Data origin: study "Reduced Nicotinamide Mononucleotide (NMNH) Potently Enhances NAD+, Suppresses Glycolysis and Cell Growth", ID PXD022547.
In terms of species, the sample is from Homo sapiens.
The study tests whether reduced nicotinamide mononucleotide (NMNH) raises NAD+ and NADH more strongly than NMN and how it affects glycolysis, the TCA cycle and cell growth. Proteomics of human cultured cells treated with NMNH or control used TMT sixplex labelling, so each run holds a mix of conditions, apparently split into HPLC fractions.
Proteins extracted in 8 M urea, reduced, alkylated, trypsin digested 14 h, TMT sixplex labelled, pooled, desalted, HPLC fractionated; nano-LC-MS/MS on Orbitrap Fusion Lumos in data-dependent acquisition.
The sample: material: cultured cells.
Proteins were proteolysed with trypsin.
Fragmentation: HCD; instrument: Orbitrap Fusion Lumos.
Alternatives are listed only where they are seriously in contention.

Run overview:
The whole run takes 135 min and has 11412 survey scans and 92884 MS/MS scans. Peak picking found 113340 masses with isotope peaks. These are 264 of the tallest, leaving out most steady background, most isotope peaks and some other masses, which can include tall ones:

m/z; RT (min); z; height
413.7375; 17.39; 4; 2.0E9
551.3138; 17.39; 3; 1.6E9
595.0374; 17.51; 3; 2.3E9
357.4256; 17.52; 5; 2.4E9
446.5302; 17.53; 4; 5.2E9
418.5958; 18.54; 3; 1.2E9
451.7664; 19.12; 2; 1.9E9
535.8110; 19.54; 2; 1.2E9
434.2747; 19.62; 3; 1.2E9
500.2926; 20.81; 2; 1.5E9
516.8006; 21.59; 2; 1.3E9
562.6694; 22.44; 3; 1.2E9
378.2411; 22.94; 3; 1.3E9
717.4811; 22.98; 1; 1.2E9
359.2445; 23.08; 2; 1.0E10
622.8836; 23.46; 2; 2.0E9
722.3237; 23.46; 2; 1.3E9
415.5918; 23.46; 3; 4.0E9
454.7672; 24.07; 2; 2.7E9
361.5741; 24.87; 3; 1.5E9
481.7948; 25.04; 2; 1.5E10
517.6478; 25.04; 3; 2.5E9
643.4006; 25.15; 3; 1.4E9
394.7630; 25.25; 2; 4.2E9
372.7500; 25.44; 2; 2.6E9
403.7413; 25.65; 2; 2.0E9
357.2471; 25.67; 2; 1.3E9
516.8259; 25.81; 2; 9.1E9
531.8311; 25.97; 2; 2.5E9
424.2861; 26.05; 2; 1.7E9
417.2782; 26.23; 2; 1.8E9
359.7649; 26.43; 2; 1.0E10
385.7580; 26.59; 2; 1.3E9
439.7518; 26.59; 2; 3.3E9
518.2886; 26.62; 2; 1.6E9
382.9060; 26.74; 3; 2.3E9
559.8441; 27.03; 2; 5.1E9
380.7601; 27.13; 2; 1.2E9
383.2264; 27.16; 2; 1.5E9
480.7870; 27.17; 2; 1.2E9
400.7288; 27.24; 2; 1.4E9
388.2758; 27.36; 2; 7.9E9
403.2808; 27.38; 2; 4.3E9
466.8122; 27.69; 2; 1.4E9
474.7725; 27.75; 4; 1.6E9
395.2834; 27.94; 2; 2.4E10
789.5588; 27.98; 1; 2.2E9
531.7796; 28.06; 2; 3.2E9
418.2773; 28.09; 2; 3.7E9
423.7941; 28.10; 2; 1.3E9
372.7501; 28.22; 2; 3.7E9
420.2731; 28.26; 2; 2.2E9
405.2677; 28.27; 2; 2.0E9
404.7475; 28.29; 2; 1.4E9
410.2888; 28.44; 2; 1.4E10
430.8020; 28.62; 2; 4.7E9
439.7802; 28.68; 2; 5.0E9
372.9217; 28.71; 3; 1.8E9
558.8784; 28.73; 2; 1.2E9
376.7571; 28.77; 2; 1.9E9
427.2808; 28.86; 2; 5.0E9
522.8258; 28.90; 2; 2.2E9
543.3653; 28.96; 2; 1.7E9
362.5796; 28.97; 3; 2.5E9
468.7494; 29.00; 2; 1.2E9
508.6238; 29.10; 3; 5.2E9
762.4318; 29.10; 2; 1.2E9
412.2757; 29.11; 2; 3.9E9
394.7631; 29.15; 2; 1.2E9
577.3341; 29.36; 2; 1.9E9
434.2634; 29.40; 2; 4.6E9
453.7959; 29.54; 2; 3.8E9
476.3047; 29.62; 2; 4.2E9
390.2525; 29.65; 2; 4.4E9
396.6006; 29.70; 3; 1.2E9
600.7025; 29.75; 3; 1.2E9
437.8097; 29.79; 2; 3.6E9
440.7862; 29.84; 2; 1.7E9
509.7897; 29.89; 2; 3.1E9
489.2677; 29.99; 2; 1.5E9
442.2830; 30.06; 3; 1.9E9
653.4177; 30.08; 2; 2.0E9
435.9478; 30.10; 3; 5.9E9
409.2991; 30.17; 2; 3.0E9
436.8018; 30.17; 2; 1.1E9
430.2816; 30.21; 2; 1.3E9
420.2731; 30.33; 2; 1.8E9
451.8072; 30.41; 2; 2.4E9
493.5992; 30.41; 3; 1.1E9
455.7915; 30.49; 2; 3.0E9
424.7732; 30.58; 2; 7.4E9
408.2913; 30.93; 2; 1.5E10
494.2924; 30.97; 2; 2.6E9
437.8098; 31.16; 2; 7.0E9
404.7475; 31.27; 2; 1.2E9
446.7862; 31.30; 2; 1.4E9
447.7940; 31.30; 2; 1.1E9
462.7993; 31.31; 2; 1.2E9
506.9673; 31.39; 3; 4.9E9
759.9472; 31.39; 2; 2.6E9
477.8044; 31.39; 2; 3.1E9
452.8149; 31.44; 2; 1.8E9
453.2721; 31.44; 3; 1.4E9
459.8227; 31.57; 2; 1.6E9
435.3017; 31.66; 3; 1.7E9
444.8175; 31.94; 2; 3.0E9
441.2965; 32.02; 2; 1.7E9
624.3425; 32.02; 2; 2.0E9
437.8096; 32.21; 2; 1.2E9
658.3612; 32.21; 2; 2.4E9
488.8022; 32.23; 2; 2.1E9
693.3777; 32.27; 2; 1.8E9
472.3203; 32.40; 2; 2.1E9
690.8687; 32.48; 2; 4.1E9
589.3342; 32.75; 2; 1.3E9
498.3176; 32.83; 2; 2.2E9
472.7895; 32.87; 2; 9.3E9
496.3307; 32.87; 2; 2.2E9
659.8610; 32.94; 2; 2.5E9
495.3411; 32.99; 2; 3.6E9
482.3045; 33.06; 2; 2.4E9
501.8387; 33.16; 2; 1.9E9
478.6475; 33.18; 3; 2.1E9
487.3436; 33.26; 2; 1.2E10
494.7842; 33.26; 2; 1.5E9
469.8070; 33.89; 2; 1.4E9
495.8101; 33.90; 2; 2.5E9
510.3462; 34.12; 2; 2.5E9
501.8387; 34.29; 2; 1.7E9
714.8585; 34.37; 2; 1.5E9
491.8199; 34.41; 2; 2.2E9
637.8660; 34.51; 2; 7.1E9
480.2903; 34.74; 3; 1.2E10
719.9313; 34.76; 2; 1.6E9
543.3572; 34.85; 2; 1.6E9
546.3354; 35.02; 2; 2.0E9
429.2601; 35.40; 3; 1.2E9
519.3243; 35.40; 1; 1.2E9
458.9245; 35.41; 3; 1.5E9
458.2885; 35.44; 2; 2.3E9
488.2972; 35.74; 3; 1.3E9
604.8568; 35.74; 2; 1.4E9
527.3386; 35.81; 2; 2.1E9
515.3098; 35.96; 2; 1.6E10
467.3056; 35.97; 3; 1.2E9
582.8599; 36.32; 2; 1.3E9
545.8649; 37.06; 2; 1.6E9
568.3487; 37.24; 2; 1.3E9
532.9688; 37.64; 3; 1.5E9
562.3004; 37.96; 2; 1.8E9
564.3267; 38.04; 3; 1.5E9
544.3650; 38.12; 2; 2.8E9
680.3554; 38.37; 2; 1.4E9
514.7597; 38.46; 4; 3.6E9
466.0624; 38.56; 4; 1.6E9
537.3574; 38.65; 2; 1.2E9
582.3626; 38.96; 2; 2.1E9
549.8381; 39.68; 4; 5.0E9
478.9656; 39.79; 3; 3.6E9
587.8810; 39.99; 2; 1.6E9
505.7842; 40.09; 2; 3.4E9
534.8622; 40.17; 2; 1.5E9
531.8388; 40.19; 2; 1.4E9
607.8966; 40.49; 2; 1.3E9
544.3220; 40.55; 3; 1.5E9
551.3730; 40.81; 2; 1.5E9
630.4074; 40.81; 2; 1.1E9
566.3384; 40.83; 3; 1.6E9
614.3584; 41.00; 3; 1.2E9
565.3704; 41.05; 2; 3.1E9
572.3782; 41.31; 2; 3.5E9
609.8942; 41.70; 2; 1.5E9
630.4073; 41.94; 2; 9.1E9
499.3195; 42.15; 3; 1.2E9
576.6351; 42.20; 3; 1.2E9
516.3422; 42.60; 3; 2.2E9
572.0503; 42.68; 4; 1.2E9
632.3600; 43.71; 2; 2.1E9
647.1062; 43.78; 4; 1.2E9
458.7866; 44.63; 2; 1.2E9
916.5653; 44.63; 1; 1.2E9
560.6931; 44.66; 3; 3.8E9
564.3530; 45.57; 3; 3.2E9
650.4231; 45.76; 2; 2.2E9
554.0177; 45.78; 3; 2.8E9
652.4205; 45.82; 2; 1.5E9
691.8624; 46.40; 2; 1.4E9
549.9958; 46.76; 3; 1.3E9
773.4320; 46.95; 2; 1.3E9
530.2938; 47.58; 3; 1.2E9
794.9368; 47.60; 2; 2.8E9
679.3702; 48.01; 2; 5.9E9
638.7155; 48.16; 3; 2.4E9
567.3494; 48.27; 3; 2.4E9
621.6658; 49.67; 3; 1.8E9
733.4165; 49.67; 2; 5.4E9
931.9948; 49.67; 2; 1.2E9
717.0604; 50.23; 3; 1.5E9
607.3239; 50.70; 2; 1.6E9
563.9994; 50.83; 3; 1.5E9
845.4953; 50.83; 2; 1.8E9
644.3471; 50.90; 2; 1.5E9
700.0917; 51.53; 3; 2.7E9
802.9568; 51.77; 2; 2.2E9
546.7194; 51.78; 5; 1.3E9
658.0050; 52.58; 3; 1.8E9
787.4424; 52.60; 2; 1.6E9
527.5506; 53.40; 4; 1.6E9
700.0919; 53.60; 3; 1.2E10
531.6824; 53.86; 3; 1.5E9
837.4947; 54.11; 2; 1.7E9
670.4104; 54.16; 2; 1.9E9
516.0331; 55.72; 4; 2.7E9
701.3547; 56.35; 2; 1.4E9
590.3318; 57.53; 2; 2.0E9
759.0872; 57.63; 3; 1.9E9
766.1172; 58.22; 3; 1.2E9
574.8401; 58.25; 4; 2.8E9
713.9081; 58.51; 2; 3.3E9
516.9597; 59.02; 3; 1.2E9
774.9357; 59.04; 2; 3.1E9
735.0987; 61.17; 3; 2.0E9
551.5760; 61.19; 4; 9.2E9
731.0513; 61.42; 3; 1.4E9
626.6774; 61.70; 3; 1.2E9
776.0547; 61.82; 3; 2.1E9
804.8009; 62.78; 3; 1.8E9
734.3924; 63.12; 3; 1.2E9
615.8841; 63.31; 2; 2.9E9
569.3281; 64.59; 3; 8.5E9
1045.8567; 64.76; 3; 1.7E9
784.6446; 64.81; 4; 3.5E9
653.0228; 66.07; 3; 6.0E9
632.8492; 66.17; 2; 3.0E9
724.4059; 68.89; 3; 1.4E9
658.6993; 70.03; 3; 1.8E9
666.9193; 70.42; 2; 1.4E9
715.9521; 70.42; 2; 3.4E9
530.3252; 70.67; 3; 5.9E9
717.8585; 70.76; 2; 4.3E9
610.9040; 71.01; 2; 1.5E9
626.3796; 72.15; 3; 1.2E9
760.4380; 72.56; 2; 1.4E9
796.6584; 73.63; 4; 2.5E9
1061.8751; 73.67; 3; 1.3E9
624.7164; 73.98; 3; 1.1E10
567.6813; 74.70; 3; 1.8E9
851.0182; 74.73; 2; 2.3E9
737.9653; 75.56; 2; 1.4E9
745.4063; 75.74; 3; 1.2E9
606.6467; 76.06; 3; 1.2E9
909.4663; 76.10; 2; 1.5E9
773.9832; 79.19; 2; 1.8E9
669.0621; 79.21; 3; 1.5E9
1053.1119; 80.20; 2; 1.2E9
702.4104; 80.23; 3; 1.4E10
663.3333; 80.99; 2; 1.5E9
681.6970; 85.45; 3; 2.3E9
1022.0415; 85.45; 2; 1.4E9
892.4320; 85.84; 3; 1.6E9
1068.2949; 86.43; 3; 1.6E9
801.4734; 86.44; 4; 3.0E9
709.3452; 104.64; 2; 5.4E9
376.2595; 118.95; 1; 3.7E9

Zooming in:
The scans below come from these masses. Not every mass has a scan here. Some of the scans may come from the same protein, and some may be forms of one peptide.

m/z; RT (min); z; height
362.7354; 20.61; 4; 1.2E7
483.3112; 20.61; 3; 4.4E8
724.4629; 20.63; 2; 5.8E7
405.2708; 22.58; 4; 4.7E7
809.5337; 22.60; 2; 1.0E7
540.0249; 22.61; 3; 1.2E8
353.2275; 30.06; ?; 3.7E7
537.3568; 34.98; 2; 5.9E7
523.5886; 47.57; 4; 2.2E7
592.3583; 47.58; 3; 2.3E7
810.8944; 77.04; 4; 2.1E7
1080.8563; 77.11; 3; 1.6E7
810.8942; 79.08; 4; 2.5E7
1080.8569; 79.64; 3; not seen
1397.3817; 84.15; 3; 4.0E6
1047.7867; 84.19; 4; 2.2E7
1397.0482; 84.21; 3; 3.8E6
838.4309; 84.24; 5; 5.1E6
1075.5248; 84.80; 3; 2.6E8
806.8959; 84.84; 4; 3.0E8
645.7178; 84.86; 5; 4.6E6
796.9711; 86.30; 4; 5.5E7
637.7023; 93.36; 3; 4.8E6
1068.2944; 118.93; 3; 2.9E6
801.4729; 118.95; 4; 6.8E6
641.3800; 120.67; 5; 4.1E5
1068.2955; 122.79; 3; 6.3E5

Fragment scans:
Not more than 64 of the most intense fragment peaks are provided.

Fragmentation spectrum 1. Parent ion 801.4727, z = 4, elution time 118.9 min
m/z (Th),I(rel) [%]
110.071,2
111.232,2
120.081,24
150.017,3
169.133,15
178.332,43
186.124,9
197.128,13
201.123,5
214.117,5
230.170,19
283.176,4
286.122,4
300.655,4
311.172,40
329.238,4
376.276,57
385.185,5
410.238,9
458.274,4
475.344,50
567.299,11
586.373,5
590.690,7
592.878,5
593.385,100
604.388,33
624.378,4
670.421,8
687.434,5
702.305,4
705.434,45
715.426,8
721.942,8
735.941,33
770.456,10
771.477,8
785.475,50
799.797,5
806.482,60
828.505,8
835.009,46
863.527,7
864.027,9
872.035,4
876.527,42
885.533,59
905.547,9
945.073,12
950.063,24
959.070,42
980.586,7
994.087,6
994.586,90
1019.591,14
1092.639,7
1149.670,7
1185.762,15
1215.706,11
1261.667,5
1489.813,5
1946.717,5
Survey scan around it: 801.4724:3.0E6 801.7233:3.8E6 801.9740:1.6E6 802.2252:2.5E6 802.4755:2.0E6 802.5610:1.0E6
What each peak is: immonium F 120.081; int. PV-28 169.133; int. VN-28 186.124; int. PV 197.128; int. VT 201.123; int. VN 214.117; intact tag 230.170; int. PGM 286.122; int. PVN 311.172; b1 329.238; y1 376.276; int. PVNV 410.238; y2 475.344; y3-18 586.373; b7(2+) 593.385; y3 604.388; b9(2+) 670.421; y4 705.434; b5 715.426; b10(2+) 735.941; b11(2+) 785.475; y5 806.482; b6 828.505; b12(2+) 835.009; b13-18(2+) 876.527; b13(2+) 885.533; y6 905.547; b14-18(2+) 950.063; b14(2+) 959.070; b15(2+) 994.586; y7 1019.591; b17(2+) 1092.639; b18(2+) 1149.670; b7 1185.762; y9 1215.706
Hits:
- [+229.1629]-VETGVLK[+229.1629]PGMVVTFAPVNVTTEVK[+229.1629] (confident, 99%)
Source protein: Elongation factor 1-alpha 1 (EEF1A1, P68104) (or a close relative)

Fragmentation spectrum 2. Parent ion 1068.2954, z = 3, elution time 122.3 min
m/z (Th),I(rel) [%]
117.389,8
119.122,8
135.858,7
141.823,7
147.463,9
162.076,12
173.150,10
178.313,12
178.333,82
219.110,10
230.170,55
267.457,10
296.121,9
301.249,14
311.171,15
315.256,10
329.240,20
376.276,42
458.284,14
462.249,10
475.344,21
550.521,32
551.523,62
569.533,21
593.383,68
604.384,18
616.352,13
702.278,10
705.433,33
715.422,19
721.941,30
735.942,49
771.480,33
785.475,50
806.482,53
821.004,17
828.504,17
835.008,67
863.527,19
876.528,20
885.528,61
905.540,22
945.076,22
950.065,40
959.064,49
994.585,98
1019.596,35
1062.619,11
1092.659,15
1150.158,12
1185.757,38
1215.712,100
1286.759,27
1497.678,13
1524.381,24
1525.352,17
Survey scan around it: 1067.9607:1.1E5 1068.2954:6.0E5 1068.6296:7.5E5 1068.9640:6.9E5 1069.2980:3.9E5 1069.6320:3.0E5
The same neutral mass as scan 1, in a different charge state, but 3 min later. Recurring here: that scan's y1, y2, y3, y4, y5, y6, y7 and y9.
What each peak is: intact tag 230.170; a1 301.249; int. PVN 311.171; b1 329.240; y1 376.276; b2 458.284; y2 475.344; b7(2+) 593.383; y3 604.384; b4 616.352; y4 705.433; b5 715.422; b10(2+) 735.942; b11(2+) 785.475; y5 806.482; b6 828.504; b12(2+) 835.008; b13-18(2+) 876.528; b13(2+) 885.528; y6 905.540; b14-18(2+) 950.065; b14(2+) 959.064; b15(2+) 994.585; y7 1019.596; precursor-17(3+) 1062.619; b17(2+) 1092.659; b7 1185.757; y9 1215.712; y10 1286.759
Hits:
- [+229.1629]-VETGVLK[+229.1629]PGMVVTFAPVNVTTEVK[+229.1629] (confident, 99%)
Source protein: Elongation factor 1-alpha 1 (EEF1A1, P68104) (or a close relative)

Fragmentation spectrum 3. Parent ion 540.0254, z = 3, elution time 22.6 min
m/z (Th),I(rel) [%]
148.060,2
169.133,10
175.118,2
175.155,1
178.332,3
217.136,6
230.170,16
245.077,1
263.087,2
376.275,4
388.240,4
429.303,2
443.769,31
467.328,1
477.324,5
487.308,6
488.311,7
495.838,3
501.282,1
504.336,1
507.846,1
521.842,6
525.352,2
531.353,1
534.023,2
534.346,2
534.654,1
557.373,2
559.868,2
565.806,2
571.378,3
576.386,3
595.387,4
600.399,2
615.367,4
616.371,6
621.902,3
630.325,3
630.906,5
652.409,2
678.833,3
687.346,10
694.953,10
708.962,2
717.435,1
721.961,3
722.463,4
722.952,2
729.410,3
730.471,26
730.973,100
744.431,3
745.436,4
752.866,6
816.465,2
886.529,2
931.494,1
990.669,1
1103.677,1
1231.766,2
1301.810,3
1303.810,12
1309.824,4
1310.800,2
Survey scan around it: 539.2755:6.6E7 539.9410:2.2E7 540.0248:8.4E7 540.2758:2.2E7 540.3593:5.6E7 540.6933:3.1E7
What each peak is: intact tag 230.170; y1 376.275; b2 429.303; y4(2+) 467.328; y2 477.324; y5(2+) 495.838; b7(2+) 521.842; y6(2+) 531.353; precursor-18(3+) 534.023; precursor-17(3+) 534.346; y7(2+) 559.868; b8(2+) 571.378; y3 576.386; y8(2+) 595.387; b9(2+) 621.902; y9(2+) 630.906; y5 990.669
Hits:
- K[+229.1629]AAGAGK[+229.1629]VTK[+229.1629] (possible, 60%)
- [+229.1629]-KAAGAGK[+229.1629]VTK[+229.1629] (unlikely, 25%)
Source protein: Elongation factor 1-alpha 1 (EEF1A1, P68104) (or a close relative)

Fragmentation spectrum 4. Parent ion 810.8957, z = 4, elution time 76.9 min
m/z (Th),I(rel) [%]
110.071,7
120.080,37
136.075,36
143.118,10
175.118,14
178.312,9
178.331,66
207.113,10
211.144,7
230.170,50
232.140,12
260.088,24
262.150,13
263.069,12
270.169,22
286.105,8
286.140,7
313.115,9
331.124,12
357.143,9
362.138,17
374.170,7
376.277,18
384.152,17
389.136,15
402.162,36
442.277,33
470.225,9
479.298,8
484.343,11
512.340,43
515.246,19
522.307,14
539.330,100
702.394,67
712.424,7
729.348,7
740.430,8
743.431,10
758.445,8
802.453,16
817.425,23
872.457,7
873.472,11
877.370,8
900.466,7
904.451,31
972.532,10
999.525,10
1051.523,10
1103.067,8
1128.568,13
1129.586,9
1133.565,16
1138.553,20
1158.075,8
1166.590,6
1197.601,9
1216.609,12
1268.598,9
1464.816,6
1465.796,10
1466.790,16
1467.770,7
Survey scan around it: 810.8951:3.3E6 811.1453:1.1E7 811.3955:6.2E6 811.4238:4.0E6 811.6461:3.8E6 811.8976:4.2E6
What each peak is: immonium F 120.080; immonium Y 136.075; y1 175.118; int. PL 211.144; intact tag 230.170; y2 232.140; b3 260.088; int. DM[+15.9949] 263.069; y5(2+) 270.169; b4-18 313.115; b4 331.124; int. VDM[+15.9949] 362.138; a5 374.170; b5-18 384.152; b5 402.162; y4 442.277; int. PGK[+229.1629] 512.340; b6 515.246; y5-17 522.307; y5 539.330; y6 702.394; b8 729.348; int. PGK[+229.1629]PM 740.430; y7 817.425; int. PGK[+229.1629]PMC[+57.0215] 900.466; y8 904.451; y9 1051.523; y18(2+) 1133.565; y10 1138.553
Hits:
- SGDAAIVDM[+15.9949]VPGK[+229.1629]PMC[+57.0215]VESFSDYPPLGR (probable, 90%)
Source protein: Elongation factor 1-alpha 1 (EEF1A1, P68104) (or a close relative)

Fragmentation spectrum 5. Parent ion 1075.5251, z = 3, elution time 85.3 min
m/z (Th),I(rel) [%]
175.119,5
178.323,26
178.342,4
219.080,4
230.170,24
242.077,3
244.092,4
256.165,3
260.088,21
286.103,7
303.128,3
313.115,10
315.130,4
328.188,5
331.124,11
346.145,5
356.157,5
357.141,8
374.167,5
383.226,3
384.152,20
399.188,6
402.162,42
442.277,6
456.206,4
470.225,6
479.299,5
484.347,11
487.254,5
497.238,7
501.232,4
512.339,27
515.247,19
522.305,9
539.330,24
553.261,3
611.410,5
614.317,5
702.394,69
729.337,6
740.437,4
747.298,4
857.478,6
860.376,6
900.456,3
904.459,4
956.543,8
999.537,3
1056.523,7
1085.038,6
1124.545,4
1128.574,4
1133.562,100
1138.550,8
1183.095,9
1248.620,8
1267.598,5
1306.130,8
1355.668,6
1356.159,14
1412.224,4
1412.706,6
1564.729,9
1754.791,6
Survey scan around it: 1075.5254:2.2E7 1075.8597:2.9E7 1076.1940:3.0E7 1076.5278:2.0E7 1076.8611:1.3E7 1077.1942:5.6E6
Against scan 4, this peptide measures about 16.00 Da lighter. Shared peaks include scan 4's b8, y1, y4, y5, y6, y8, y10 and y18(2+).
What each peak is: y1 175.119; intact tag 230.170; b3-18 242.077; int. GDA 244.092; int. AAI 256.165; b3 260.088; a4 303.128; b4-18 313.115; int. GDAA 315.130; int. IVD 328.188; b4 331.124; int. VDM 346.145; a5 374.167; b5-18 384.152; b5 402.162; y4 442.277; a6 487.254; b6-18 497.238; int. PGK[+229.1629] 512.339; b6 515.247; y5-17 522.305; y5 539.330; int. VPGK[+229.1629] 611.410; b7 614.317; y6 702.394; b8 729.337; int. PGK[+229.1629]PM 740.437; b9 860.376; y8 904.459; y17(2+) 1085.038; y18(2+) 1133.562; y10 1138.550; y19(2+) 1183.095; y20(2+) 1248.620; y11 1267.598; y21(2+) 1306.130; y22(2+) 1355.668; y22(2+) isotope 1356.159; y23(2+) 1412.224; y15 1754.791
Hits:
- SGDAAIVDMVPGK[+229.1629]PMC[+57.0215]VESFSDYPPLGR (confident, 99%)
Source protein: Elongation factor 1-alpha 1 (EEF1A1, P68104) (or a close relative)

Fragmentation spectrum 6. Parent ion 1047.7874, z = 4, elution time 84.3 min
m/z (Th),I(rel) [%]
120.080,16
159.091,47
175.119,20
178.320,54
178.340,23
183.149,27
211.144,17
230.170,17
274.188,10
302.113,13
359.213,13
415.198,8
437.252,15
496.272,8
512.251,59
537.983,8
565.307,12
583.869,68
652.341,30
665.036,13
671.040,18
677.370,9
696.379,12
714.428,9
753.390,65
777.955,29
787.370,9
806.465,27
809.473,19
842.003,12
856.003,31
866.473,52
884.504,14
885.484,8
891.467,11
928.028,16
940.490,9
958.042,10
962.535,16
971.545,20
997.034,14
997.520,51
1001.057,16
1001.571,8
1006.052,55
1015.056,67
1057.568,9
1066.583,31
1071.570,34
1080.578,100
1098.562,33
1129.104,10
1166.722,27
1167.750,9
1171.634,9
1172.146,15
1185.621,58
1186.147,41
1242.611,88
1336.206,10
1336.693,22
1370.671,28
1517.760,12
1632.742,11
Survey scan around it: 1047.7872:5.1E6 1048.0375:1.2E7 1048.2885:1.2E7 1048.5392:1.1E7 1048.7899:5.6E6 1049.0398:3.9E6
What each peak is: immonium F 120.080; immonium W 159.091; y1 175.119; int. PL-28 183.149; int. PL 211.144; intact tag 230.170; y2 274.188; int. WD 302.113; b1 359.213; int. LWD 415.198; y3 437.252; b2 496.272; int. PLWD 512.251; b10(3+) 537.983; y4 565.307; b6(2+) 583.869; y5 652.341; b4 696.379; y6 753.390; b9(2+) 777.955; b10(2+) 806.465; b5 809.473; b11(2+) 856.003; y7 866.473; b12(2+) 884.504; b13(2+) 928.028; b14-18(2+) 962.535; b14(2+) 971.545; y8 997.520; b15-18(2+) 1006.052; b15(2+) 1015.056; b16-18(2+) 1071.570; b16(2+) 1080.578; y9 1098.562; b17(2+) 1129.104; b6 1166.722; y11 1242.611; b20(2+) 1336.206; y12 1370.671; y13 1517.760
Hits:
- [+229.1629]-EHSLIK[+229.1629]PYQGVGSSSMPLWDFQGSTMLTSQYVR (confident, 99%)
Source protein: Vesicular integral-membrane protein VIP36 (LMAN2, Q12907)

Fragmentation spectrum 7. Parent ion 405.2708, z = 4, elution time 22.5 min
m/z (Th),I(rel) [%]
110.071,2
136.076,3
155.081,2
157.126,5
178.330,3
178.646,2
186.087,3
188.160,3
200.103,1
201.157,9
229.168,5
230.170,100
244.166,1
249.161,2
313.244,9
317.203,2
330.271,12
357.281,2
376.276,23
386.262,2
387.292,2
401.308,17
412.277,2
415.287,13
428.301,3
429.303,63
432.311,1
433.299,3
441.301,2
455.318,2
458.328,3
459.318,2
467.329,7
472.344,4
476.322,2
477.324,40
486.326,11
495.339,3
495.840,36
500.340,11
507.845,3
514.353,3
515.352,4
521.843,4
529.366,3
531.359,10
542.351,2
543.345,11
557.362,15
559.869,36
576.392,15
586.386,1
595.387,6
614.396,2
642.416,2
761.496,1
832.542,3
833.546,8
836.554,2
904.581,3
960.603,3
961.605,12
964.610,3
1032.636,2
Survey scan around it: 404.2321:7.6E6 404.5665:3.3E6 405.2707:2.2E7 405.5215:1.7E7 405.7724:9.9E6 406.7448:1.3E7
What each peak is: int. GAG 186.087; int. AAG 200.103; intact tag 230.170; a1 330.271; y1 376.276; int. GK[+229.1629]-28 387.292; a2 401.308; b2-17 412.277; int. GK[+229.1629] 415.287; b2 429.303; y4-18(2+) 458.328; y2-18 459.318; y4(2+) 467.329; a3 472.344; y2 477.324; int. AGK[+229.1629] 486.326; y5(2+) 495.840; b3 500.340; int. GK[+229.1629]V 514.353; b7(2+) 521.843; a4 529.366; y6(2+) 531.359; int. GAGK[+229.1629] 543.345; b4 557.362; y7(2+) 559.869; y3 576.392; y8-18(2+) 586.386; y8(2+) 595.387
Hits:
- K[+229.1629]AAGAGK[+229.1629]VTK[+229.1629] (confident, 99%)
Source protein: Elongation factor 1-alpha 1 (EEF1A1, P68104) (or a close relative)

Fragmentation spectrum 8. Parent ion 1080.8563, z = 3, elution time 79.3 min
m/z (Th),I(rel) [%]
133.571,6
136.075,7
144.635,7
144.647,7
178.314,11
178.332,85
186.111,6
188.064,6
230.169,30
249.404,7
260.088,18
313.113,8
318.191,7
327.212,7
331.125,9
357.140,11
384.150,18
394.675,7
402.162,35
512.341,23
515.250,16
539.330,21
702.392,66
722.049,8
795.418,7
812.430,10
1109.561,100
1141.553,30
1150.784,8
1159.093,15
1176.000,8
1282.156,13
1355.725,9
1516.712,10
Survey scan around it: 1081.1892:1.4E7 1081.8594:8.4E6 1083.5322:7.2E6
The same neutral mass as scan 4, in a different charge state, but 2 min later. A modification may sit on another residue here, which would move the fragments between the two sites. Recurring here: that scan's b3, b4, b5, b6, y5 and y6.
What each peak is: immonium Y 136.075; intact tag 230.169; b3 260.088; b4-18 313.113; y3-18 327.212; b4 331.125; b5-18 384.150; b5 402.162; int. PGK[+229.1629] 512.341; b6 515.250; y5 539.330; y6 702.392; y18-64(2+) 1109.561; y18(2+) 1141.553
Hits:
- SGDAAIVDMVPGK[+229.1629]PM[+15.9949]C[+57.0215]VESFSDYPPLGR (likely, 70%)
- SGDAAIVDMVP[+15.9949]GK[+229.1629]PMC[+57.0215]VESFSDYPPLGR (unlikely, 15%)
Source protein: Elongation factor 1-alpha 1 (EEF1A1, P68104) (or a close relative)

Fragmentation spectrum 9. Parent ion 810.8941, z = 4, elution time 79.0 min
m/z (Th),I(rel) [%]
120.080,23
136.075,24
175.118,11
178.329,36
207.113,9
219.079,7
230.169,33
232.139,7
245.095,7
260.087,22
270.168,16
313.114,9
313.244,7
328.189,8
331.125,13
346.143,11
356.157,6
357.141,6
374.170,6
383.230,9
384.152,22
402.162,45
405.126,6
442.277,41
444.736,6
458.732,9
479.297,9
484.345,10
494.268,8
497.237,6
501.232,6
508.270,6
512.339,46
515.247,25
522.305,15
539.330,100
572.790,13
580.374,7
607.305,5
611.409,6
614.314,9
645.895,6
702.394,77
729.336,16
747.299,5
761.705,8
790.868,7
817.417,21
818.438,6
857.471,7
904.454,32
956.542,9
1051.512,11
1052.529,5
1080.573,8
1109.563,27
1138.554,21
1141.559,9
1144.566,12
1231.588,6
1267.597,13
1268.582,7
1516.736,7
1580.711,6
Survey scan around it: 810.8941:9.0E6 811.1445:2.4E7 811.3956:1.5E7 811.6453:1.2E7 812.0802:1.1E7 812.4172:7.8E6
The same precursor as scan 4, but 2 min later. A modification may sit on another residue here, which would move the fragments between the two sites. Recurring here: scan 4's y4, y5, y5(2+), y6, y7, y8, y9 and y10.
What each peak is: immonium F 120.080; immonium Y 136.075; y1 175.118; intact tag 230.169; y2 232.139; int. PM[+15.9949] 245.095; b3 260.087; y5(2+) 270.168; b4-18 313.114; int. IVD 328.189; b4 331.125; int. VDM 346.143; a5 374.170; b5-18 384.152; b5 402.162; int. PM[+15.9949]C[+57.0215] 405.126; y4 442.277; b6-18 497.237; int. PGK[+229.1629] 512.339; b6 515.247; y5-17 522.305; y5 539.330; int. VPGK[+229.1629] 611.409; b7 614.314; y6 702.394; b8 729.336; y7 817.417; y8 904.454; y9 1051.512; y18-64(2+) 1109.563; y10 1138.554; y18(2+) 1141.559; y11 1267.597
Hits:
- SGDAAIVDMVPGK[+229.1629]PM[+15.9949]C[+57.0215]VESFSDYPPLGR (likely, 70%)
- SGDAAIVDMVP[+15.9949]GK[+229.1629]PMC[+57.0215]VESFSDYPPLGR (unlikely, 25%)
Source protein: Elongation factor 1-alpha 1 (EEF1A1, P68104) (or a close relative)

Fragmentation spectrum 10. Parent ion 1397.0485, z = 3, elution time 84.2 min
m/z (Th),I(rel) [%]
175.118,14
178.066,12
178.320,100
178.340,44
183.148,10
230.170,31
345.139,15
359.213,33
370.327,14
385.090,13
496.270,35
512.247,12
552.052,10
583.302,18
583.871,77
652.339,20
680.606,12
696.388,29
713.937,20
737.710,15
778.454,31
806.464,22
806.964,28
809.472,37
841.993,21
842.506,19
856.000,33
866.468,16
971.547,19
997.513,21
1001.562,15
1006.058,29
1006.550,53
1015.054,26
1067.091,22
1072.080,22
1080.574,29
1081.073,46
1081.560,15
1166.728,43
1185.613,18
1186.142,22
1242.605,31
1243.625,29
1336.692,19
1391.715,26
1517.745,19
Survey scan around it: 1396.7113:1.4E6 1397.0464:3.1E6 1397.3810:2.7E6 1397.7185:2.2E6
What each peak is: y1 175.118; intact tag 230.170; b1 359.213; b2 496.270; int. PLWD 512.247; b3 583.302; b6(2+) 583.871; y5 652.339; b4 696.388; b8(2+) 713.937; b10(2+) 806.464; b10(2+) isotope 806.964; b5 809.472; b11(2+) 856.000; y7 866.468; b14(2+) 971.547; y8 997.513; b15-18(2+) 1006.058; b15-17(2+) 1006.550; b15(2+) 1015.054; b16-17(2+) 1072.080; b16(2+) 1080.574; b16(2+) isotope 1081.073; b6 1166.728; y10 1185.613; y11 1242.605; y13 1517.745
Hits:
- [+229.1629]-EHSLIK[+229.1629]PYQGVGSSSMPLWDFQGSTMLTSQYVR with an M+1 precursor (confident, 99%)
Source protein: Vesicular integral-membrane protein VIP36 (LMAN2, Q12907)

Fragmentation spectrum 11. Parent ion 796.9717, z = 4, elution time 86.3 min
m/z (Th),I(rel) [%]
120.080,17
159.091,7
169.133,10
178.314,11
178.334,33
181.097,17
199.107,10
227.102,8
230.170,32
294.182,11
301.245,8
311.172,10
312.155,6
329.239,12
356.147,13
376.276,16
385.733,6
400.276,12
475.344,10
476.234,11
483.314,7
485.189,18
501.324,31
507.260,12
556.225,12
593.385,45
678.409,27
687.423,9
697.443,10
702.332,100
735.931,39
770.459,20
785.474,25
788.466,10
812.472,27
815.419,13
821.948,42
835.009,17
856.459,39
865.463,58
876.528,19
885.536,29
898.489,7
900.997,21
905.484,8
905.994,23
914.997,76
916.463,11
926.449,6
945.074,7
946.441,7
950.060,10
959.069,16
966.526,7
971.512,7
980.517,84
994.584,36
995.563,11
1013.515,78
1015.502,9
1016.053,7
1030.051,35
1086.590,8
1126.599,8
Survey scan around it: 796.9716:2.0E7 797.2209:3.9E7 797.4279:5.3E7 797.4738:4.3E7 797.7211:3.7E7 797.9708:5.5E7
Relative to scan 1, this peptide measures about 18.00 Da lighter. Shared peaks include that scan's b10(2+), b11(2+), b12(2+), b13(2+), b14(2+), b15(2+), y1 and y2. Moved by the same mass: scan 1's y4 to 687.423, y5 to 788.466.
What each peak is: immonium F 120.080; intact tag 230.170; y3-17(2+) 294.182; a1 301.245; int. PVN 311.172; int. T[-18.0106]EV 312.155; b1 329.239; y1 376.276; y5-18(2+) 385.733; y2 475.344; b7(2+) 593.385; y4 687.423; b10(2+) 735.931; y5-18 770.459; b11(2+) 785.474; y5 788.466; b12(2+) 835.009; b13-18(2+) 876.528; b13(2+) 885.536; y15-17(2+) 914.997; b14-18(2+) 950.060; b14(2+) 959.069; b15(2+) 994.584
Hits:
- [+229.1629]-VETGVLK[+229.1629]PGMVVTFAPVNVTT[-18.0106]EVK[+229.1629] (possible, 60%)
- [+229.1629]-VETGVLK[+229.1629]PGMVVTFAPVNVTTE[-18.0106]VK[+229.1629] (unlikely, 20%)
- [+229.1629]-VETGVLK[+229.1629]PGMVVTFAPVNVT[-18.0106]TEVK[+229.1629] (unlikely, 10%)
Source protein: Elongation factor 1-alpha 1 (EEF1A1, P68104) (or a close relative)

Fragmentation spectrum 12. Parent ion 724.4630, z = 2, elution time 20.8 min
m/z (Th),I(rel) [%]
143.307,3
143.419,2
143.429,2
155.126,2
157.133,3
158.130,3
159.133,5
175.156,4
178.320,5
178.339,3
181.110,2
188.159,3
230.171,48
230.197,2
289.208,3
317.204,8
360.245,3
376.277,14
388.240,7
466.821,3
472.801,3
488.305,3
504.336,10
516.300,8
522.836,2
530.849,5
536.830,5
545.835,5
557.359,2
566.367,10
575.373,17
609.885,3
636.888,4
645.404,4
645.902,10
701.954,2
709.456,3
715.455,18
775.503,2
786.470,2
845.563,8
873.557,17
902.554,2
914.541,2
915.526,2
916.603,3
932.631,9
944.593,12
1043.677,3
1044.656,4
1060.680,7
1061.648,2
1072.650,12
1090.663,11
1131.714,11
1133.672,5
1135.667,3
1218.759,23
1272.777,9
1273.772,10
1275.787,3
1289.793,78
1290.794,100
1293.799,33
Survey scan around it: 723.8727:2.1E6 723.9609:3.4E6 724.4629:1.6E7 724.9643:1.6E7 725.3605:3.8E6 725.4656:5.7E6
What each peak is: intact tag 230.171; a1 289.208; b1 317.204; a2 360.245; y1 376.277; b2 388.240; y4(2+) 466.821; b5(2+) 472.801; a3 488.305; y2 504.336; b3 516.300; y5(2+) 530.849; b6(2+) 536.830; y3-18 557.359; y6(2+) 566.367; y3 575.373; precursor-18(2+) 715.455; a4 845.563; b4 873.557; a5 916.603; y4 932.631; b5 944.593; a6 1044.656; b6 1072.650
Hits:
- [+229.1629]-SAQK[+229.1629]AQK[+229.1629] (confident, 99%)
Source protein: Elongation factor 1-alpha 1 (EEF1A1, P68104) (or a close relative)

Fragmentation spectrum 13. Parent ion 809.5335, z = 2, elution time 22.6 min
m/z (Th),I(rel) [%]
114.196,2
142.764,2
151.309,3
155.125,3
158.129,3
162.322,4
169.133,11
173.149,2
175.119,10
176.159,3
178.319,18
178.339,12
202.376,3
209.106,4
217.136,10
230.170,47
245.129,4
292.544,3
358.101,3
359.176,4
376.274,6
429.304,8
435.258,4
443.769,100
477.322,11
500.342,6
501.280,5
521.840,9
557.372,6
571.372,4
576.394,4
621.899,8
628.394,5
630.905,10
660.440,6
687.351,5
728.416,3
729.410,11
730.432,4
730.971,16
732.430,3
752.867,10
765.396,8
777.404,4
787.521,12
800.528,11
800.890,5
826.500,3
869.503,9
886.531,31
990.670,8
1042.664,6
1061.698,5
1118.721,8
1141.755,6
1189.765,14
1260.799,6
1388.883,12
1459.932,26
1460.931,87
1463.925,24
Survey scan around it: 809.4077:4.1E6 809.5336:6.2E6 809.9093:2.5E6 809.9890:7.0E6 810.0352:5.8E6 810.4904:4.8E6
Same neutral mass as scan 7, at another charge and at about the same time. A modification may sit on another residue here, which would move the fragments between the two sites. The peaks in common include that scan's b2, b3, b7(2+), y1, y2 and y3.
What each peak is: intact tag 230.170; y1 376.274; b2 429.304; y2 477.322; b3 500.342; b7(2+) 521.840; b8(2+) 571.372; y3 576.394; b9(2+) 621.899; b5 628.394; y9(2+) 630.905; precursor-18(2+) 800.528; y5 990.670; b7 1042.664; y6 1061.698; y7 1118.721; b8 1141.755; y8 1189.765; y9 1260.799
Hits:
- [+229.1629]-KAAGAGK[+229.1629]VTK[+229.1629] (likely, 70%)
- K[+229.1629]AAGAGK[+229.1629]VTK[+229.1629] (unlikely, 25%)
Source protein: Elongation factor 1-alpha 1 (EEF1A1, P68104) (or a close relative)

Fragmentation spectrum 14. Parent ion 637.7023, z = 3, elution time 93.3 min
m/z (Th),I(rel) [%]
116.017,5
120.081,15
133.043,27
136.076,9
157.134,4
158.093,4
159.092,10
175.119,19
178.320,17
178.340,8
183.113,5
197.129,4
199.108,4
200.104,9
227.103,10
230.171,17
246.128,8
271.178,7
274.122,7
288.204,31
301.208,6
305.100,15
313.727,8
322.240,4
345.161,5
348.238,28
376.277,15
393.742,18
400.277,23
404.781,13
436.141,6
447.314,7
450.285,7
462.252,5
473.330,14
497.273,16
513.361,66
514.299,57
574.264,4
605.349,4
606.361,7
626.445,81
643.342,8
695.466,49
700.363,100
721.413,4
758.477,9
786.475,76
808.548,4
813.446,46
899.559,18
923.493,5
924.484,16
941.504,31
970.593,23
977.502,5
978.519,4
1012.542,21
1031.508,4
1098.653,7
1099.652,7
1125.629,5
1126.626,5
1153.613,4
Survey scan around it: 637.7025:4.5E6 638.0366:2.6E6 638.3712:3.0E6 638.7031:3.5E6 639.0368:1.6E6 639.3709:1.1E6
What each peak is: immonium C(cam) 133.043; y1-17 158.093; y1 175.119; int. EP-28 199.108; int. AQ 200.104; int. EP 227.103; intact tag 230.171; int. IC[+57.0215]-28 246.128; y2-17 271.178; int. IC[+57.0215] 274.122; y2 288.204; b1 301.208; int. C[+57.0215]LA 345.161; b2 400.277; y8-18(2+) 462.252; y4-17 497.273; b3 513.361; y4 514.299; b4 626.445; y5 643.342; y6 700.363; a5 758.477; b5 786.475; y7 813.446; b6 899.559; y8-18 923.493; y8-17 924.484; y8 941.504; b7 970.593; y9 1012.542; b8 1098.653; b8 isotope 1099.652; y10 1125.629; y10 isotope 1126.626
Hits:
- [+229.1629]-AVLIC[+57.0215]LAQLGEPELR (confident, 99%)
Source protein: Telomere length regulation protein TEL2 homolog (TELO2, Q9Y4R8)

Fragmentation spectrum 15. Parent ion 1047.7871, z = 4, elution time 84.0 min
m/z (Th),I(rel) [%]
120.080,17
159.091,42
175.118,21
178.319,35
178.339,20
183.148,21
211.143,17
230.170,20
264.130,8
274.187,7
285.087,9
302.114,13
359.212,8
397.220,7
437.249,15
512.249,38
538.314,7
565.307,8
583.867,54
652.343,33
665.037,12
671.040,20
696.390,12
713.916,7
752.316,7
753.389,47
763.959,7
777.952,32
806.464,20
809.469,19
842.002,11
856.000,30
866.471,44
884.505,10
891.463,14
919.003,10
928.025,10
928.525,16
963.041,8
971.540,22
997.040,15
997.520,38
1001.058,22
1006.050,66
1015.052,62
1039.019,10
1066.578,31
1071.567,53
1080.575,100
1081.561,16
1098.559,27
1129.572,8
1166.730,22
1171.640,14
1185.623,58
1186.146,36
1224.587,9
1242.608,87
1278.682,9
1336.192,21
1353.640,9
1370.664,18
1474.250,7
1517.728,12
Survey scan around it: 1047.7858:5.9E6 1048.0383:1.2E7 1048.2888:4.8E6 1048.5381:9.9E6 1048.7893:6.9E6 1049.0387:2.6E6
Same precursor as scan 6 and at about the same time. Shared peaks include scan 6's y5, y6, y7, y8, y9, y11, y12 and y13.
What each peak is: immonium F 120.080; immonium W 159.091; y1 175.118; int. PL-28 183.148; int. PL 211.143; intact tag 230.170; y2 274.187; int. WD 302.114; b1 359.212; int. PLW 397.220; y3 437.249; int. PLWD 512.249; y4 565.307; b6(2+) 583.867; y5 652.343; b4 696.390; b8(2+) 713.916; y6 753.389; b9(2+) 777.952; b10(2+) 806.464; b5 809.469; b11(2+) 856.000; y7 866.471; b12(2+) 884.505; b13(2+) 928.025; b13(2+) isotope 928.525; b14(2+) 971.540; y8 997.520; b15-18(2+) 1006.050; b15(2+) 1015.052; b16-18(2+) 1071.567; b16(2+) 1080.575; y9 1098.559; b6 1166.730; y11-18 1224.587; y11 1242.608; b19(2+) 1278.682; b20(2+) 1336.192; y12-17 1353.640; y12 1370.664; y13 1517.728
Hits:
- [+229.1629]-EHSLIK[+229.1629]PYQGVGSSSMPLWDFQGSTMLTSQYVR (confident, 99%)
Source protein: Vesicular integral-membrane protein VIP36 (LMAN2, Q12907)

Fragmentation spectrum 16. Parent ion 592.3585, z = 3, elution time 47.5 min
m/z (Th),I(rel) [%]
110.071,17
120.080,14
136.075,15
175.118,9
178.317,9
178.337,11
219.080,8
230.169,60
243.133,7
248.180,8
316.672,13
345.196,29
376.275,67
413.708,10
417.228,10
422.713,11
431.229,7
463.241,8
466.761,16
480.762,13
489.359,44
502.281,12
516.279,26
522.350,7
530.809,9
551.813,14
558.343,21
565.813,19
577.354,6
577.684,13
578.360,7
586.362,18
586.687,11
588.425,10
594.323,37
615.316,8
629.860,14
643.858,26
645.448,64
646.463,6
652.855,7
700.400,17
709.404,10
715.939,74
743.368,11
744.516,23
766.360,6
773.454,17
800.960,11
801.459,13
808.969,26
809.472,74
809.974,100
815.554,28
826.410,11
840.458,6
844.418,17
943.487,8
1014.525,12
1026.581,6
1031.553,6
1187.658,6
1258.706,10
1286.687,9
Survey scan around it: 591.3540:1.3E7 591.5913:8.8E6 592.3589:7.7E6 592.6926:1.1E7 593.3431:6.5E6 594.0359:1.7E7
What each peak is: intact tag 230.169; b3(2+) 316.672; b1 345.196; y1 376.275; b5-17(2+) 422.713; b5(2+) 431.229; b6(2+) 480.762; y2 489.359; b7(2+) 516.279; b8(2+) 565.813; precursor-17(3+) 586.687; y3 588.425; b9(2+) 594.323; b3-17 615.316; b10(2+) 643.858; y4 645.448; b11(2+) 700.400; y11(2+) 715.939; b4-17 743.368; y5 744.516; y6 815.554; b5-17 844.418; b6-17 943.487; b7-17 1014.525; b7 1031.553
Hits:
- [+229.1629]-DMRQTVAVGVIK[+229.1629] (confident, 99%)
Source protein: Elongation factor 1-alpha 1 (EEF1A1, P68104) (or a close relative)

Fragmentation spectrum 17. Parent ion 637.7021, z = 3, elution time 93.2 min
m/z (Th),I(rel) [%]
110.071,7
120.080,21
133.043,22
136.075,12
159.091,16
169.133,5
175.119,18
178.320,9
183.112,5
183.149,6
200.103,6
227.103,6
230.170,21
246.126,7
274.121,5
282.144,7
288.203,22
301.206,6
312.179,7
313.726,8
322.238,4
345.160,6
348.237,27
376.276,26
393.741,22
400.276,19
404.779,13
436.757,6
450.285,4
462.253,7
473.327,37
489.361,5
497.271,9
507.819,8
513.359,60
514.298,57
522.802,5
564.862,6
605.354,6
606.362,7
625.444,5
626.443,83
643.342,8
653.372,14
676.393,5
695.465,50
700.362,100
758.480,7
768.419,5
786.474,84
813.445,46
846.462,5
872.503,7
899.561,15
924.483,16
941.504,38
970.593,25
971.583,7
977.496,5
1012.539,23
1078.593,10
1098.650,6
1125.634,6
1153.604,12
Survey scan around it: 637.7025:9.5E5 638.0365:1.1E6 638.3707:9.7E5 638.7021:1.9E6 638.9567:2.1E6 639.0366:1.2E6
Same precursor as scan 14 and at about the same time. Shared peaks include scan 14's y2, y4, y5, y6, y7, y8, y9 and y10.
What each peak is: immonium C(cam) 133.043; y1 175.119; int. AQ 200.103; int. EP 227.103; intact tag 230.170; int. IC[+57.0215]-28 246.126; int. IC[+57.0215] 274.121; y2 288.203; b1 301.206; int. C[+57.0215]LA 345.160; b2 400.276; y8-18(2+) 462.253; y4-17 497.271; b3 513.359; y4 514.298; b4 626.443; y5 643.342; y6 700.362; a5 758.480; b5 786.474; y7 813.445; b6 899.561; y8-17 924.483; y8 941.504; b7 970.593; y9 1012.539; b8 1098.650; y10 1125.634
Hits:
- [+229.1629]-AVLIC[+57.0215]LAQLGEPELR (confident, 99%)
Source protein: Telomere length regulation protein TEL2 homolog (TELO2, Q9Y4R8)

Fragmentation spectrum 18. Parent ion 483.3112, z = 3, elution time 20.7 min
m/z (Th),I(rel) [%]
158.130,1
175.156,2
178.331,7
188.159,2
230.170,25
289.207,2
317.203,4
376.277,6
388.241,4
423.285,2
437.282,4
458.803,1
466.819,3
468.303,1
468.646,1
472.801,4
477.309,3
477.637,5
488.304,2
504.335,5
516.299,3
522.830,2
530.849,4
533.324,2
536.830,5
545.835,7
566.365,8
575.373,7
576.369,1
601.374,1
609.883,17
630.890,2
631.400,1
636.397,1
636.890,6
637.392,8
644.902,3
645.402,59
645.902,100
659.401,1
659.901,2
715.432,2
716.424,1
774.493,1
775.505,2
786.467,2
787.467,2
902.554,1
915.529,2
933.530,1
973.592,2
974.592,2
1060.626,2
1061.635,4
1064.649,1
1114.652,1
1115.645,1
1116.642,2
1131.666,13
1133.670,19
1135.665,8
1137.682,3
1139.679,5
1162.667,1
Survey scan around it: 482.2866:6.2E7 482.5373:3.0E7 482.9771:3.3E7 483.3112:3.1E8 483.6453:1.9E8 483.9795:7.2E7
Same neutral mass as scan 12, in a different charge state and at about the same time. Recurring here: scan 12's b5(2+), b6(2+), y1, y2, y3, y4(2+), y5(2+) and y6(2+).
What each peak is: intact tag 230.170; a1 289.207; b1 317.203; y1 376.277; b2 388.241; b4(2+) 437.282; y4(2+) 466.819; b5(2+) 472.801; precursor-18(3+) 477.309; precursor-17(3+) 477.637; a3 488.304; y2 504.335; b3 516.299; y5(2+) 530.849; b6(2+) 536.830; y6(2+) 566.365; y3 575.373
Hits:
- [+229.1629]-SAQK[+229.1629]AQK[+229.1629] (confident, 99%)
Source protein: Elongation factor 1-alpha 1 (EEF1A1, P68104) (or a close relative)

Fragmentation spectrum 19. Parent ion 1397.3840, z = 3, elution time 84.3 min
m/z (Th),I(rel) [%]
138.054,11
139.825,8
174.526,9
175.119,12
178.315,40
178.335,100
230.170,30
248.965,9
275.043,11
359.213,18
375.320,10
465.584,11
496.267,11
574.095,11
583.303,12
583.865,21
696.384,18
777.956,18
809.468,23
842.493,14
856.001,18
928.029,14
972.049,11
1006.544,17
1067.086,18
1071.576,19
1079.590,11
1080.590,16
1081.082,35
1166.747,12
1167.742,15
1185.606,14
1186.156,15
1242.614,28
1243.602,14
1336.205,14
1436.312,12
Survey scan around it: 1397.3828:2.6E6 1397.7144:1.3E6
What each peak is: y1 175.119; intact tag 230.170; b1 359.213; b2 496.267; b3 583.303; b6(2+) 583.865; b4 696.384; b9(2+) 777.956; b5 809.468; b11(2+) 856.001; b13(2+) 928.029; b15-17(2+) 1006.544; b16-18(2+) 1071.576; b16(2+) 1080.590; b6 1166.747; b6 isotope 1167.742; y10 1185.606; y11 1242.614; b20(2+) 1336.205
Hits:
- [+229.1629]-EHSLIK[+229.1629]PYQGVGSSSMPLWDFQGSTMLTSQYVR with an M+2 precursor (probable, 90%)
Source protein: Vesicular integral-membrane protein VIP36 (LMAN2, Q12907)

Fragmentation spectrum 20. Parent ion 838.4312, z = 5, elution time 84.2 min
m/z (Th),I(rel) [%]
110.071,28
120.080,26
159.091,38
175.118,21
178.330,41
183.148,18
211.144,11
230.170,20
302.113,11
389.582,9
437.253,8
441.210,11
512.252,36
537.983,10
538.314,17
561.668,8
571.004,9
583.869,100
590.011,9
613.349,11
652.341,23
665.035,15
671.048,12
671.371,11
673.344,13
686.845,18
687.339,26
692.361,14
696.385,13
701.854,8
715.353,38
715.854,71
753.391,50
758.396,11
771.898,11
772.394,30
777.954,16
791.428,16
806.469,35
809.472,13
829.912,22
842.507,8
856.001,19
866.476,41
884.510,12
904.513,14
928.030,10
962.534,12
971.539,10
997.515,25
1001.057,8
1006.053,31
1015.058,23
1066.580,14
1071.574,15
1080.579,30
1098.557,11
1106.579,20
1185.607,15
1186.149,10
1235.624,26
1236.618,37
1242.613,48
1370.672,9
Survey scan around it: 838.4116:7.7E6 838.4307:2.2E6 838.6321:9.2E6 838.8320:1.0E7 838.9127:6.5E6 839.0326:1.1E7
Same neutral mass as scan 15, at another charge and at about the same time. The peaks in common include that scan's y3, y5, y6, y7, y8, y9, y11 and y12.
What each peak is: immonium H 110.071; immonium F 120.080; immonium W 159.091; y1 175.118; int. PL-28 183.148; int. PL 211.144; intact tag 230.170; int. WD 302.113; b6(3+) 389.582; y3 437.253; int. PLWD 512.252; b10(3+) 537.983; b10(3+) isotope 538.314; b11(3+) 571.004; b6(2+) 583.869; b12(3+) 590.011; y5 652.341; b4 696.385; y6 753.391; b9(2+) 777.954; b10(2+) 806.469; b5 809.472; b11(2+) 856.001; y7 866.476; b12(2+) 884.510; b13(2+) 928.030; b14-18(2+) 962.534; b14(2+) 971.539; y8 997.515; b15-18(2+) 1006.053; b15(2+) 1015.058; b16-18(2+) 1071.574; b16(2+) 1080.579; y9 1098.557; y10 1185.607; y11 1242.613; y12 1370.672
Hits:
- [+229.1629]-EHSLIK[+229.1629]PYQGVGSSSMPLWDFQGSTMLTSQYVR (confident, 99%)
Source protein: Vesicular integral-membrane protein VIP36 (LMAN2, Q12907)

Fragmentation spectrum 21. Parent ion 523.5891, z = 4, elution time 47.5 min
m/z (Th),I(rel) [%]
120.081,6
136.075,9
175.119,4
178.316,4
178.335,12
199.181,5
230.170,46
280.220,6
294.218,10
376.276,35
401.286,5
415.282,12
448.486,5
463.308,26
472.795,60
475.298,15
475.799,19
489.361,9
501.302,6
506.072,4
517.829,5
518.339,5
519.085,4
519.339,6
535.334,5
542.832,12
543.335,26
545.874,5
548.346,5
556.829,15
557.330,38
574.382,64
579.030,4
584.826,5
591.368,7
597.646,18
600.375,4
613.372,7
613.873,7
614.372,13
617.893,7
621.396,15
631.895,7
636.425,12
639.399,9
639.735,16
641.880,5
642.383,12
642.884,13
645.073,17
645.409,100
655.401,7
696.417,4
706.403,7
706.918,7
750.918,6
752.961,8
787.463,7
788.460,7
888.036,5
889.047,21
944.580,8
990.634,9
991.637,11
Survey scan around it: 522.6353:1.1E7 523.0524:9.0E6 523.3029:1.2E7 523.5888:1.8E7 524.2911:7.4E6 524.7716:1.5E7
What each peak is: immonium F 120.081; intact tag 230.170; b1(2+) 294.218; y1 376.276; b3(2+) 415.282; b4(2+) 472.795; y2 489.361; b5(2+) 501.302; precursor-18(4+) 519.085; precursor-17(4+) 519.339; y5(2+) 545.874; y6(2+) 574.382; y7(2+) 631.895; y3 636.425; y8(2+) 696.417; y9(2+) 752.961; b4 944.580
Hits:
- [+229.1629]-K[+229.1629]LEDGPK[+229.1629]FLK[+229.1629] (confident, 99%)
Source protein: Elongation factor 1-alpha 1 (EEF1A1, P68104) (or a close relative)

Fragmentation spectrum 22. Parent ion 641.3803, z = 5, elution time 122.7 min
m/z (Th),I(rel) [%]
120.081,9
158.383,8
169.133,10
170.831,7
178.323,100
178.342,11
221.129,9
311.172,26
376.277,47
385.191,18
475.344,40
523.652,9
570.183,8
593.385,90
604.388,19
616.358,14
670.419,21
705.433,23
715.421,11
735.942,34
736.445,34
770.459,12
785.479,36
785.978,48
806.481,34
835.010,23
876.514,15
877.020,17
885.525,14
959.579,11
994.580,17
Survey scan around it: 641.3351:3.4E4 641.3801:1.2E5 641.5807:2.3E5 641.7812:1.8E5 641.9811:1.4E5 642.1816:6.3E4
Same neutral mass as scan 2, at another charge and at about the same time. Recurring here: that scan's b12(2+), b13(2+), b15(2+), y1, y2, y3, y4 and y5.
What each peak is: immonium F 120.081; int. PVN 311.172; y1 376.277; int. PGMV 385.191; y2 475.344; b7(2+) 593.385; y3 604.388; b4 616.358; b9(2+) 670.419; y4 705.433; b5 715.421; b10(2+) 735.942; b10(2+) isotope 736.445; b11(2+) 785.479; b11(2+) isotope 785.978; y5 806.481; b12(2+) 835.010; b13-17(2+) 877.020; b13(2+) 885.525; b15(2+) 994.580
Hits:
- [+229.1629]-VETGVLK[+229.1629]PGMVVTFAPVNVTTEVK[+229.1629] (confident, 99%)
Source protein: Elongation factor 1-alpha 1 (EEF1A1, P68104) (or a close relative)

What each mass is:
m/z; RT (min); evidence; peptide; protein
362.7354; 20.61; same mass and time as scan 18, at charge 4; [+229.1629]-SAQK[+229.1629]AQK[+229.1629]; EEF1A1 (or a close relative)
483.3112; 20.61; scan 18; [+229.1629]-SAQK[+229.1629]AQK[+229.1629]; EEF1A1 (or a close relative)
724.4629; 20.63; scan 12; [+229.1629]-SAQK[+229.1629]AQK[+229.1629]; EEF1A1 (or a close relative)
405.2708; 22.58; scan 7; K[+229.1629]AAGAGK[+229.1629]VTK[+229.1629]; EEF1A1 (or a close relative)
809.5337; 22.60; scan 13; [+229.1629]-KAAGAGK[+229.1629]VTK[+229.1629] (site uncertain); EEF1A1 (or a close relative)
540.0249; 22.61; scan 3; K[+229.1629]AAGAGK[+229.1629]VTK[+229.1629] (site uncertain); EEF1A1 (or a close relative)
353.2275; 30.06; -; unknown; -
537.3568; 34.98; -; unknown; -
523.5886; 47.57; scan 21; [+229.1629]-K[+229.1629]LEDGPK[+229.1629]FLK[+229.1629]; EEF1A1 (or a close relative)
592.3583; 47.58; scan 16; [+229.1629]-DMRQTVAVGVIK[+229.1629]; EEF1A1 (or a close relative)
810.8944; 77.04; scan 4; SGDAAIVDM[+15.9949]VPGK[+229.1629]PMC[+57.0215]VESFSDYPPLGR; EEF1A1 (or a close relative)
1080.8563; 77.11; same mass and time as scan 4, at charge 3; SGDAAIVDM[+15.9949]VPGK[+229.1629]PMC[+57.0215]VESFSDYPPLGR; EEF1A1 (or a close relative)
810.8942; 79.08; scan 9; SGDAAIVDMVPGK[+229.1629]PM[+15.9949]C[+57.0215]VESFSDYPPLGR (site uncertain); EEF1A1 (or a close relative)
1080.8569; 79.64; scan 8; SGDAAIVDMVPGK[+229.1629]PM[+15.9949]C[+57.0215]VESFSDYPPLGR (site uncertain); EEF1A1 (or a close relative)
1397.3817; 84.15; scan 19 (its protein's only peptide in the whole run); [+229.1629]-EHSLIK[+229.1629]PYQGVGSSSMPLWDFQGSTMLTSQYVR with an M+2 precursor; LMAN2 (rests on one peptide)
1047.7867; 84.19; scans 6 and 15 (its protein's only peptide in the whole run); [+229.1629]-EHSLIK[+229.1629]PYQGVGSSSMPLWDFQGSTMLTSQYVR; LMAN2 (rests on one peptide)
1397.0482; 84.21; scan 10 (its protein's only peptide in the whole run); [+229.1629]-EHSLIK[+229.1629]PYQGVGSSSMPLWDFQGSTMLTSQYVR with an M+1 precursor; LMAN2 (rests on one peptide)
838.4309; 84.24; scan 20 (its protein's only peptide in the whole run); [+229.1629]-EHSLIK[+229.1629]PYQGVGSSSMPLWDFQGSTMLTSQYVR; LMAN2 (rests on one peptide)
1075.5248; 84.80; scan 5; SGDAAIVDMVPGK[+229.1629]PMC[+57.0215]VESFSDYPPLGR; EEF1A1 (or a close relative)
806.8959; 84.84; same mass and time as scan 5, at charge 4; SGDAAIVDMVPGK[+229.1629]PMC[+57.0215]VESFSDYPPLGR; EEF1A1 (or a close relative)
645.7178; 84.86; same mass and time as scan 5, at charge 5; SGDAAIVDMVPGK[+229.1629]PMC[+57.0215]VESFSDYPPLGR; EEF1A1 (or a close relative)
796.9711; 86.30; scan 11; [+229.1629]-VETGVLK[+229.1629]PGMVVTFAPVNVTT[-18.0106]EVK[+229.1629] (site uncertain); EEF1A1 (or a close relative)
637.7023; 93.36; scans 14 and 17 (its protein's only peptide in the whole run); [+229.1629]-AVLIC[+57.0215]LAQLGEPELR; TELO2 (rests on one peptide)
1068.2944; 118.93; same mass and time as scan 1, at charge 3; [+229.1629]-VETGVLK[+229.1629]PGMVVTFAPVNVTTEVK[+229.1629]; EEF1A1 (or a close relative)
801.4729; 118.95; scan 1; [+229.1629]-VETGVLK[+229.1629]PGMVVTFAPVNVTTEVK[+229.1629]; EEF1A1 (or a close relative)
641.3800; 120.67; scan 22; [+229.1629]-VETGVLK[+229.1629]PGMVVTFAPVNVTTEVK[+229.1629]; EEF1A1 (or a close relative)
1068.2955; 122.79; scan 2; [+229.1629]-VETGVLK[+229.1629]PGMVVTFAPVNVTTEVK[+229.1629]; EEF1A1 (or a close relative)

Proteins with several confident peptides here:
- Scans 1, 2, 3, 4, 5, 7, 8, 9, 11, 12, 13, 16, 18, 21 and 22: 6 peptides of Elongation factor 1-alpha 1 (EEF1A1, P68104). These scans cover residues 267-290, 386-423, 428-439 and 444-460 of its 462 residues. Each could also come from a close relative.